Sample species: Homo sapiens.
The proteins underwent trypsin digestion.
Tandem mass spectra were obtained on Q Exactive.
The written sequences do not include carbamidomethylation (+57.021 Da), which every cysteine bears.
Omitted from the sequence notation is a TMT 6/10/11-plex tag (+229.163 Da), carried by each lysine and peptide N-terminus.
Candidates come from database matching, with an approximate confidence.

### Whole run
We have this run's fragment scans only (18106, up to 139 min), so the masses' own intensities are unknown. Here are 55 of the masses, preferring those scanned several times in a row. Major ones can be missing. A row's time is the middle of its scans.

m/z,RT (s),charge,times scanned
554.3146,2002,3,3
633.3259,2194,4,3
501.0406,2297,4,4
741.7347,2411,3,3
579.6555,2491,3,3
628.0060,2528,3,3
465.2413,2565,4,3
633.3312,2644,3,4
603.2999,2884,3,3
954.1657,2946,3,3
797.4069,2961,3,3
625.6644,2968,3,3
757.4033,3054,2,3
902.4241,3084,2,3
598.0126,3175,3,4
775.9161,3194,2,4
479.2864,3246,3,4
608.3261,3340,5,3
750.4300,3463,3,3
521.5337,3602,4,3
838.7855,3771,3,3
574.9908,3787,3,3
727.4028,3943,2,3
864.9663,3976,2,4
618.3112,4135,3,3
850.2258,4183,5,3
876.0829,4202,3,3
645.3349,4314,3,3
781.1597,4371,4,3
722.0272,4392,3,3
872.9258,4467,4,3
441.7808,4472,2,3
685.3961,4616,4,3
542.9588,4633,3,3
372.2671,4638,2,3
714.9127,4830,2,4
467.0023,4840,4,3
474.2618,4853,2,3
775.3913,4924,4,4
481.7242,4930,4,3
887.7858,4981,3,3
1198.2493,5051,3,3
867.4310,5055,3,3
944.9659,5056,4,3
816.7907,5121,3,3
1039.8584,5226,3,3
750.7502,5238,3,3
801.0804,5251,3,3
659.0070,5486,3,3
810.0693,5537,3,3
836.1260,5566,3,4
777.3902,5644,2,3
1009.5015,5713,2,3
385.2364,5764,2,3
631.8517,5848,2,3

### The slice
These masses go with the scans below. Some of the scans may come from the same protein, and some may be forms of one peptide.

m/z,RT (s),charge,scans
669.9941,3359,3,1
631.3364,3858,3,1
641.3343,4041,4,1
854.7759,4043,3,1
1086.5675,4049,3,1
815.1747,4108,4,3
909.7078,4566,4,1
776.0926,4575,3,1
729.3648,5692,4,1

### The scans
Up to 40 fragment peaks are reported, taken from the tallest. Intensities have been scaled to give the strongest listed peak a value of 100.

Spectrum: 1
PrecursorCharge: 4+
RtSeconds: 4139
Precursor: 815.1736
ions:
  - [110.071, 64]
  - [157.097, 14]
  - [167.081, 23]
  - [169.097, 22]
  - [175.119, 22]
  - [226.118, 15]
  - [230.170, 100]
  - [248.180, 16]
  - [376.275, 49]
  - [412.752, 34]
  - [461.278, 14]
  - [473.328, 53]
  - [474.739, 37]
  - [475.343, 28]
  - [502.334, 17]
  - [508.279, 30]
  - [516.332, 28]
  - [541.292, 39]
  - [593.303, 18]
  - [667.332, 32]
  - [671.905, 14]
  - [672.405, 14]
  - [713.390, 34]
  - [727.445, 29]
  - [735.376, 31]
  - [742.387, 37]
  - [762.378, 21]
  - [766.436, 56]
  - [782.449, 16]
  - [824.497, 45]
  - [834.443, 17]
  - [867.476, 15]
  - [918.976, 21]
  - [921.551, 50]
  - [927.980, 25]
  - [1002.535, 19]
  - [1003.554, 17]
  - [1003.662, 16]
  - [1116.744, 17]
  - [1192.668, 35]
Call: NQS[+79.9663]PTEAEKPASSSLPSSPPPQLLTR
Match confidence: 90%
Other candidates: none in contention
Source protein: Nuclear pore complex protein Nup88 (NUP88, Q99567)
Marked peaks:
| m/z | ion |
|---|---|
| 230.170 | tag ion |
| 921.551 | y8 |
| 824.497 | y7 |
| 541.292 | b3-H3PO4 |
| 1192.668 | y11 |
| 412.752 | y7^2 |
| 713.390 | b9-H3PO4^2 |
| 727.445 | y6 |
| 927.980 | b14-H3PO4^2 |
| 175.119 | y1 |
| 762.378 | b9^2 |
| 502.334 | y4 |
| 461.278 | y8^2 |

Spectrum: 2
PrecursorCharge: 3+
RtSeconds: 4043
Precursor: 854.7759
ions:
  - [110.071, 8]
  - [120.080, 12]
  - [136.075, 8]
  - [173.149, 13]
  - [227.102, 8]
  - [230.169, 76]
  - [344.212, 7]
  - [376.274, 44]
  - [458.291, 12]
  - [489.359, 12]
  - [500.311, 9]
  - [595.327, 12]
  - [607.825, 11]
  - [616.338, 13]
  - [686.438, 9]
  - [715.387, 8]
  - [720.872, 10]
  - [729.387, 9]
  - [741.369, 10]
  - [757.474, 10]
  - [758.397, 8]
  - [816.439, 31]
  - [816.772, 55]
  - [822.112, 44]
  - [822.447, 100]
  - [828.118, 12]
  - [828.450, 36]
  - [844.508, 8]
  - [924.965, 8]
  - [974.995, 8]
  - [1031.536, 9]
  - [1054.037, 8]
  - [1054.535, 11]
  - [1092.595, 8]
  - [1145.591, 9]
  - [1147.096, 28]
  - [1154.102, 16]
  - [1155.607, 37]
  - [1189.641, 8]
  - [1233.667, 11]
Call: NREELGFRPEYSAS[+79.9663]QLK
Match confidence: 90%
Other candidates: NREELGFRPEYS[+79.9663]ASQLK (5%)
The doubt is over which residue is modified.
Source protein: Poly [ADP-ribose] polymerase 1 (PARP1, P09874)
Marked peaks for the first candidate:
| m/z | ion |
|---|---|
| 822.447 | p-H3PO4^3 iso1 |
| 230.169 | tag ion |
| 822.112 | p-H3PO4^3 |
| 376.274 | y1 |
| 616.338 | b8^2 |
| 489.359 | y2 |
| 120.080 | imm. F |
| 1233.667 | y9-H3PO4 |
| 607.825 | b8-NH3^2 |
| 741.369 | b4-NH3 |
| 720.872 | b10-NH3^2 |
| 757.474 | y5-H3PO4 |
| 686.438 | y4-H3PO4 |
| 729.387 | b10^2 |
| 500.311 | b2 |
| 136.075 | imm. Y |
| 758.397 | b4 |
| 844.508 | y6-H3PO4 |
| 344.212 | b1 |

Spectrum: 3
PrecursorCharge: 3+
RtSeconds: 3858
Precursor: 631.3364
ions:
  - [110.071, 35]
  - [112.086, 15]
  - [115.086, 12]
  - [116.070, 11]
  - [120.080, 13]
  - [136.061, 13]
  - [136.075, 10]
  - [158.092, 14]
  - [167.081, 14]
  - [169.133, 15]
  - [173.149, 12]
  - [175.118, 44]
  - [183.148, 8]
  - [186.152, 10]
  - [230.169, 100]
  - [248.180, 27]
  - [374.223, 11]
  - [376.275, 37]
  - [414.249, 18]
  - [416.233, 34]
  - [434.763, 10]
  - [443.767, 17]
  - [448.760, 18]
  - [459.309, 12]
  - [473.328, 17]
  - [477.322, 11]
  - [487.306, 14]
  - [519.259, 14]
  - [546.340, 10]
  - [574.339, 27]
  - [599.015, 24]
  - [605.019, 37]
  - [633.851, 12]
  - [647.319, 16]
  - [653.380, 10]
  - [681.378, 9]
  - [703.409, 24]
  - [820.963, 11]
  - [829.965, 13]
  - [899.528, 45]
Call: unidentified

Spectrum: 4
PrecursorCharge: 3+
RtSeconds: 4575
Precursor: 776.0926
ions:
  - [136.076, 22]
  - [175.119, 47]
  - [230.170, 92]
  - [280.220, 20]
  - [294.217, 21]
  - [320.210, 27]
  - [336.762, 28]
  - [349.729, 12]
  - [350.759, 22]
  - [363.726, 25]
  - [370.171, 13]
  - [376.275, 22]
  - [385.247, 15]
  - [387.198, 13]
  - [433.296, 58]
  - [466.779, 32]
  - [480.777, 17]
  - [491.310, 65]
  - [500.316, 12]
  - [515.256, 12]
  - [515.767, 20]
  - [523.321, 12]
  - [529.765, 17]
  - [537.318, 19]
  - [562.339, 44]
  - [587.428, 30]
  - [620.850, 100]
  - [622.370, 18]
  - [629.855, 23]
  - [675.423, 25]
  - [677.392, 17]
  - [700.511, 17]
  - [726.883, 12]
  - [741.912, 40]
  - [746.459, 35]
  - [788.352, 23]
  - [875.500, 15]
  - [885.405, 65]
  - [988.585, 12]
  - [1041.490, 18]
Call: KLPS[+79.9663]DSGDLEALEGK
Match confidence: 65%
Other candidates: KLPSDS[+79.9663]GDLEALEGK (35%)
The doubt is over which residue is modified.
Source protein: Ribosome quality control complex subunit NEMF (NEMF, O60524)
Marked peaks for the first candidate:
| m/z | ion |
|---|---|
| 620.850 | b8-H3PO4^2 |
| 230.170 | tag ion |
| 491.310 | b5-H3PO4^2 |
| 433.296 | y2 |
| 562.339 | y3 |
| 741.912 | b10-H3PO4^2 |
| 746.459 | y5 |
| 587.428 | b1 |
| 675.423 | y4 |
| 376.275 | y1 |
| 350.759 | b2^2 |
| 294.217 | b1^2 |
| 677.392 | b9-H3PO4^2 |
| 700.511 | b2 |
| 875.500 | y6 |
| 988.585 | y7 |

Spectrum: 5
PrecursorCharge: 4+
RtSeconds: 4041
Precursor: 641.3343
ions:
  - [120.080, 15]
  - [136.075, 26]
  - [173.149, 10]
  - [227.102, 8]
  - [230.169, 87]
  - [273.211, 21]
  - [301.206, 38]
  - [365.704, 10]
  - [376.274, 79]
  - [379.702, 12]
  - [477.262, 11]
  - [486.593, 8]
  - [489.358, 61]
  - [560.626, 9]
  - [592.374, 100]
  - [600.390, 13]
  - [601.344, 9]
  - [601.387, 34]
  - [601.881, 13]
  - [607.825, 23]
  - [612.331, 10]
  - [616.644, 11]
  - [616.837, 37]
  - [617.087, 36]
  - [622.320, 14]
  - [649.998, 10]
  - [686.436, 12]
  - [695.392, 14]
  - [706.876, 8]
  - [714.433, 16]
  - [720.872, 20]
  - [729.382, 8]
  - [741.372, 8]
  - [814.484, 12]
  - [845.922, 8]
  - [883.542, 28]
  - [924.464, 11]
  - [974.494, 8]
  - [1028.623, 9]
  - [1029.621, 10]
The same neutral mass as scan 2, at another charge and at about the same time. Recurring here: scan 2's b10^2, y1 and y2.
Call: NREELGFRPEYSAS[+79.9663]QLK
Match confidence: 60%
Other candidates: NREELGFRPEYS[+79.9663]ASQLK (25%)
The doubt is over which residue is modified.
Source protein: Poly [ADP-ribose] polymerase 1 (PARP1, P09874)
Marked peaks for the first candidate:
| m/z | ion |
|---|---|
| 230.169 | tag ion |
| 376.274 | y1 |
| 489.358 | y2 |
| 616.837 | p-H3PO4^4 |
| 617.087 | p-H3PO4^4 iso1 |
| 136.075 | imm. Y |
| 607.825 | b8-NH3^2 |
| 720.872 | b10-NH3^2 |
| 120.080 | imm. F |
| 695.392 | y10-H3PO4^2 |
| 600.390 | y3-NH3 |
| 379.702 | b4^2 |
| 686.436 | y4-H3PO4 |
| 924.464 | y6-H2O |
| 612.331 | b3-NH3 |
| 741.372 | b4-NH3 |
| 227.102 | internal-PE |
| 845.922 | b12-NH3^2 |
| 486.593 | b10^3 |
| 729.382 | b10^2 |

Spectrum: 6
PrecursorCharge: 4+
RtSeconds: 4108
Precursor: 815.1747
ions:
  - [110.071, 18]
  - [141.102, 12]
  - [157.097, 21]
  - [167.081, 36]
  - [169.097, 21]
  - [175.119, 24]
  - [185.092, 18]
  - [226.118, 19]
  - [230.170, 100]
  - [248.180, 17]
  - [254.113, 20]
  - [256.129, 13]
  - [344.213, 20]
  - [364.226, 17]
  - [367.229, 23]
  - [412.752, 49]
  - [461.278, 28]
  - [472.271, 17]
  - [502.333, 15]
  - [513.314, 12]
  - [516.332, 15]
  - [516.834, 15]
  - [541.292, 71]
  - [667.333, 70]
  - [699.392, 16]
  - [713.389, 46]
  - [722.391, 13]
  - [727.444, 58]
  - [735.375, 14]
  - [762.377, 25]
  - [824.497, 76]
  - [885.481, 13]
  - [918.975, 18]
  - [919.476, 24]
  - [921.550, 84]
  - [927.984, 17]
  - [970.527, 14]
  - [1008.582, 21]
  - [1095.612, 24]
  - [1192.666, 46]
Same precursor as scan 1. Shared peaks include that scan's y1, y4, y6, y7, y7^2, y8, y8^2 and y11.
Call: NQS[+79.9663]PTEAEKPASSSLPSSPPPQLLTR
Match confidence: 98%
Other candidates: none in contention
Source protein: Nuclear pore complex protein Nup88 (NUP88, Q99567)
Marked peaks:
| m/z | ion |
|---|---|
| 230.170 | tag ion |
| 921.550 | y8 |
| 824.497 | y7 |
| 541.292 | b3-H3PO4 |
| 727.444 | y6 |
| 412.752 | y7^2 |
| 713.389 | b9-H3PO4^2 |
| 1192.666 | y11 |
| 167.081 | internal-PS-H2O |
| 461.278 | y8^2 |
| 762.377 | b9^2 |
| 1095.612 | y10 |
| 175.119 | y1 |
| 1008.582 | y9 |
| 169.097 | internal-PA |
| 157.097 | internal-PS-CO |
| 344.213 | b1 |
| 226.118 | internal-PQ |
| 185.092 | internal-PS |
| 927.984 | b14-H3PO4^2 |
| 472.271 | b2 |
| 364.226 | y6^2 |
| 502.333 | y4 |
| 256.129 | internal-PAS |
| 885.481 | internal-PTEAEK |
| 141.102 | internal-PA-CO |

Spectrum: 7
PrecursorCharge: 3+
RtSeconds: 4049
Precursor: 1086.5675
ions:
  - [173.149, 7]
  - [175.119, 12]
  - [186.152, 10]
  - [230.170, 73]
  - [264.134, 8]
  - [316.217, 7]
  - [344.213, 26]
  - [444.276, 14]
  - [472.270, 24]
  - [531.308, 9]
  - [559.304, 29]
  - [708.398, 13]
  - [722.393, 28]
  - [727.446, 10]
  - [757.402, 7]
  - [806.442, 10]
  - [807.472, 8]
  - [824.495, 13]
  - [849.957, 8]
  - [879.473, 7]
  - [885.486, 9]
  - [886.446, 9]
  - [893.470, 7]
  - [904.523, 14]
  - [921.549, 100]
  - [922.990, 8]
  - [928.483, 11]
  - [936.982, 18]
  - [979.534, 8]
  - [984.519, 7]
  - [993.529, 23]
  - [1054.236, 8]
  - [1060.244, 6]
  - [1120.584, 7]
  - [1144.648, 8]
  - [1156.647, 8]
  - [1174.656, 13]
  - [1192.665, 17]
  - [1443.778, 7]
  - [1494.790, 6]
Same neutral mass as scan 6, at another charge. A modification may sit on another residue here, which would move the fragments between the two sites. The peaks in common include scan 6's b1, b2, y1, y6, y7 and y8.
Call: NQSPTEAEKPASSSLPSS[+79.9663]PPPQLLTR
Match confidence: 85%
Other candidates: NQSPTEAEKPASSSLPS[+79.9663]SPPPQLLTR (5%); NQSPTEAEKPASSS[+79.9663]LPSSPPPQLLTR (5%)
The doubt is over which residue is modified.
Source protein: Nuclear pore complex protein Nup88 (NUP88, Q99567)
Marked peaks for the first candidate:
| m/z | ion |
|---|---|
| 921.549 | y8 |
| 230.170 | tag ion |
| 559.304 | b3 |
| 722.393 | b9^2 |
| 344.213 | b1 |
| 472.270 | b2 |
| 993.529 | b15^2 |
| 936.982 | b14^2 |
| 444.276 | a2 |
| 904.523 | y8-NH3 |
| 1174.656 | y11-H3PO4 |
| 824.495 | y7 |
| 175.119 | y1 |
| 806.442 | b11^2 |
| 727.446 | y6 |
| 531.308 | a3 |
| 886.446 | b6 |
| 885.486 | internal-PTEAEK |
| 849.957 | b12^2 |
| 807.472 | y7-NH3 |
| 893.470 | b13^2 |
| 757.402 | b5 |
| 316.217 | a1 |
| 1443.778 | b9 |
| 984.519 | b15-H2O^2 |

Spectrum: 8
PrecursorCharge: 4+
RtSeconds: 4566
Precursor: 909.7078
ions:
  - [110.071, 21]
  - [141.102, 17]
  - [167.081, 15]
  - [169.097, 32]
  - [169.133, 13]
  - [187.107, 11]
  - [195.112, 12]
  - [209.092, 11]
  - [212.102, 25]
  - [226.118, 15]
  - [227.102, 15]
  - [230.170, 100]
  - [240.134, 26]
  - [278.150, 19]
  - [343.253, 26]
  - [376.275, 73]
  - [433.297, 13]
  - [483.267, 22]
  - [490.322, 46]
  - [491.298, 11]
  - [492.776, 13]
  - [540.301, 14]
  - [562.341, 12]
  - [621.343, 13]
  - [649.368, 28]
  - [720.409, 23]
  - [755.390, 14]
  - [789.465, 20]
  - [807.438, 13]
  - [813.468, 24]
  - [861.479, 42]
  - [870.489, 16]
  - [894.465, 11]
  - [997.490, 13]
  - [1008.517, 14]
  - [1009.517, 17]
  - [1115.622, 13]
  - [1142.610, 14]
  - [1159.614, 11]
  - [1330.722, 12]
Call: IFPPETSASVAAT[+79.9663]PPPSTASAPAAVNSSASADK
Match confidence: 50%
Other candidates: IFPPETSASVAATPPPSTAS[+79.9663]APAAVNSSASADK (15%); IFPPETSASVAATPPPS[+79.9663]TASAPAAVNSSASADK (15%); IFPPETSASVAATPPPST[+79.9663]ASAPAAVNSSASADK (10%)
The doubt is over which residue is modified.
Source protein: Poly [ADP-ribose] polymerase 1 (PARP1, P09874)
Marked peaks for the first candidate:
| m/z | ion |
|---|---|
| 230.170 | tag ion |
| 376.275 | y1 |
| 490.322 | b2 |
| 649.368 | y4 |
| 343.253 | b1 |
| 240.134 | internal-APA |
| 813.468 | b5 |
| 720.409 | y5 |
| 1009.517 | y8 iso1 |
| 1008.517 | y8 |
| 807.438 | y6 |
| 562.341 | y3 |
| 894.465 | y7 |
| 1159.614 | b9 |
| 491.298 | y2 |

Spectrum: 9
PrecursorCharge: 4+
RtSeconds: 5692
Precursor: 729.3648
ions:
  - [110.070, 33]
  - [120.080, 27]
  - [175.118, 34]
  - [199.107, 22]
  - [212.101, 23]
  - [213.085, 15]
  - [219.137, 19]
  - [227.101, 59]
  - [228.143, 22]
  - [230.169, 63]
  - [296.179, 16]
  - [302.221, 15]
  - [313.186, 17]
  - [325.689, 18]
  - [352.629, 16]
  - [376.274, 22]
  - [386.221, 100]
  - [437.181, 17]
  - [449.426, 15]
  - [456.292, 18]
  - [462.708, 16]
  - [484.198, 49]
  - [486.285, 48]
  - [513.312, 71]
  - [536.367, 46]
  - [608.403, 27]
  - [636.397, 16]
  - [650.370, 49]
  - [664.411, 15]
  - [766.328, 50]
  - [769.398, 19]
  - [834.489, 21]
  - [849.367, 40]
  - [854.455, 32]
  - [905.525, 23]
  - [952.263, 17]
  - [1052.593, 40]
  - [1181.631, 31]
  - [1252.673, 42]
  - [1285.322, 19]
Call: SS[+79.9663]PGQTPEEGAQALAEFAALHGPALR
Match confidence: 75%
Other candidates: S[+79.9663]SPGQTPEEGAQALAEFAALHGPALR (10%)
The doubt is over which residue is modified.
Source protein: Tubulin--tyrosine ligase-like protein 12 (TTLL12, Q14166)
Marked peaks for the first candidate:
| m/z | ion |
|---|---|
| 386.221 | b2-H3PO4 |
| 513.312 | y5 |
| 230.169 | tag ion |
| 227.101 | internal-PE |
| 766.328 | b5 |
| 484.198 | b2 |
| 650.370 | y6 |
| 1252.673 | y12 |
| 849.367 | b6-H2O |
| 1052.593 | y10 |
| 175.118 | y1 |
| 110.070 | imm. H |
| 1181.631 | y11 |
| 120.080 | imm. F |
| 905.525 | y9 |
| 199.107 | internal-TP |
| 834.489 | y8 |
| 769.398 | b6-H3PO4 |
| 456.292 | y4 |
| 325.689 | y6^2 |
| 313.186 | internal-QAL |

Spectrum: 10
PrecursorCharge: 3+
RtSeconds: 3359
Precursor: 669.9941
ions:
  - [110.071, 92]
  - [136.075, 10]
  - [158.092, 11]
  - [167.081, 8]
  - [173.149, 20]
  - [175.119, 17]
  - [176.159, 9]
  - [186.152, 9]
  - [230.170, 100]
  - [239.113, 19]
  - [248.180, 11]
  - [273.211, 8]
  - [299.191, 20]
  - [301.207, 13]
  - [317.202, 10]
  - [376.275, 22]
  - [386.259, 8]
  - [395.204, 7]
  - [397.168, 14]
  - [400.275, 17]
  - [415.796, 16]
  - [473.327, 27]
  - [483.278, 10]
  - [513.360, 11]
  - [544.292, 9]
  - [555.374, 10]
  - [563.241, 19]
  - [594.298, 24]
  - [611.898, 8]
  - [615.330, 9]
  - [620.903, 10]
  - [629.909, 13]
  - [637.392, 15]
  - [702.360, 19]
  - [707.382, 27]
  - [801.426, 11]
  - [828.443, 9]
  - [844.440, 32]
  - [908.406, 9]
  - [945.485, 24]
Call: S[+79.9663]PSPFTHTHLAQGYR
Match confidence: 90%
Other candidates: SPS[+79.9663]PFTHTHLAQGYR (5%)
The doubt is over which residue is modified.
Source protein: Breast cancer type 1 susceptibility protein (BRCA1, P38398)
Marked peaks for the first candidate:
| m/z | ion |
|---|---|
| 230.170 | tag ion |
| 110.071 | imm. H |
| 844.440 | y7 |
| 707.382 | y6 |
| 594.298 | y5 |
| 945.485 | y8 |
| 239.113 | internal-TH |
| 563.241 | b3-H2O |
| 175.119 | y1 |
| 397.168 | b1 |
| 158.092 | y1-NH3 |
| 483.278 | b3-H3PO4 |
| 136.075 | imm. Y |
| 908.406 | b6-H2O |
| 828.443 | b6-H3PO4 |
| 395.204 | y3 |

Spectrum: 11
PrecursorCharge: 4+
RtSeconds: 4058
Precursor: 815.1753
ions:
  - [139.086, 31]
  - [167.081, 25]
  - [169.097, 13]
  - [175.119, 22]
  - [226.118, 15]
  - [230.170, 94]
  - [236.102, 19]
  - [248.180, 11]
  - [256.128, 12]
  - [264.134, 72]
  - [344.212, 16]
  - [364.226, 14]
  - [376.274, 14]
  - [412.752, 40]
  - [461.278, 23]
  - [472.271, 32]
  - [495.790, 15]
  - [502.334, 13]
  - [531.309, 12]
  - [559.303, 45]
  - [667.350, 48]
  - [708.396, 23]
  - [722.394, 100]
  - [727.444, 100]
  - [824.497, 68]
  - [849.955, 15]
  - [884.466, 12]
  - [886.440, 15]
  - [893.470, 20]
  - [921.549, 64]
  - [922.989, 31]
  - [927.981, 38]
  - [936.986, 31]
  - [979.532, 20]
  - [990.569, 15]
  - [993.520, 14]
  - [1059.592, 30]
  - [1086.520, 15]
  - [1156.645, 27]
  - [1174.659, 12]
The same precursor as scan 6. A modification may sit on another residue here, which would move the fragments between the two sites. The peaks in common include scan 6's y1, y4, y6, y6^2, y7, y7^2, y8 and y8^2.
Call: NQSPTEAEKPASSSLPSS[+79.9663]PPPQLLTR
Match confidence: 98%
Other candidates: none in contention
Source protein: Nuclear pore complex protein Nup88 (NUP88, Q99567)
Marked peaks:
| m/z | ion |
|---|---|
| 722.394 | b9^2 |
| 727.444 | y6 |
| 230.170 | tag ion |
| 824.497 | y7 |
| 921.549 | y8 |
| 559.303 | b3 |
| 412.752 | y7^2 |
| 927.981 | b14-H2O^2 |
| 472.271 | b2 |
| 936.986 | b14^2 |
| 461.278 | y8^2 |
| 175.119 | y1 |
| 893.470 | b13^2 |
| 344.212 | b1 |
| 849.955 | b12^2 |
| 1086.520 | b8 |
| 495.790 | y9-H3PO4^2 |
| 886.440 | b6 |
| 990.569 | y9-H3PO4 |
| 226.118 | internal-PQ |
| 993.520 | b15^2 |
| 364.226 | y6^2 |
| 169.097 | internal-PA |
| 502.334 | y4 |
| 256.128 | internal-PAS |
| 1174.659 | y11-H3PO4 |
| 884.466 | b13-H2O^2 |
| 531.309 | a3 |

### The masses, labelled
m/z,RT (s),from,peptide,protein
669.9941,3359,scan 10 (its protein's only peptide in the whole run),S[+79.9663]PSPFTHTHLAQGYR (site uncertain),BRCA1 (rests on one peptide)
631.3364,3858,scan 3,unlabelled,-
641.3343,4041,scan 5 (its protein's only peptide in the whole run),NREELGFRPEYSAS[+79.9663]QLK (site uncertain),PARP1 (rests on one peptide)
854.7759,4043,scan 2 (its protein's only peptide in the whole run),NREELGFRPEYSAS[+79.9663]QLK (site uncertain),PARP1 (rests on one peptide)
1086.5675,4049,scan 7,NQSPTEAEKPASSSLPSS[+79.9663]PPPQLLTR (site uncertain),NUP88
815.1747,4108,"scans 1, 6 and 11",NQSPTEAEKPASSSLPSS[+79.9663]PPPQLLTR,NUP88
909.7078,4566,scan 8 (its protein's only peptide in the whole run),IFPPETSASVAAT[+79.9663]PPPSTASAPAAVNSSASADK (site uncertain),PARP1 (rests on one peptide)
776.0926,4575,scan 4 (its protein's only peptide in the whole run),KLPS[+79.9663]DSGDLEALEGK (site uncertain),NEMF (rests on one peptide)
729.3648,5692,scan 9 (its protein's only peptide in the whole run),SS[+79.9663]PGQTPEEGAQALAEFAALHGPALR (site uncertain),TTLL12 (rests on one peptide)

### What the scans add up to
- Scans 2, 5 and 8: 2 peptides of Poly [ADP-ribose] polymerase 1 (PARP1, P09874). These scans cover residues 166-182 and 356-388 of its 1014 residues.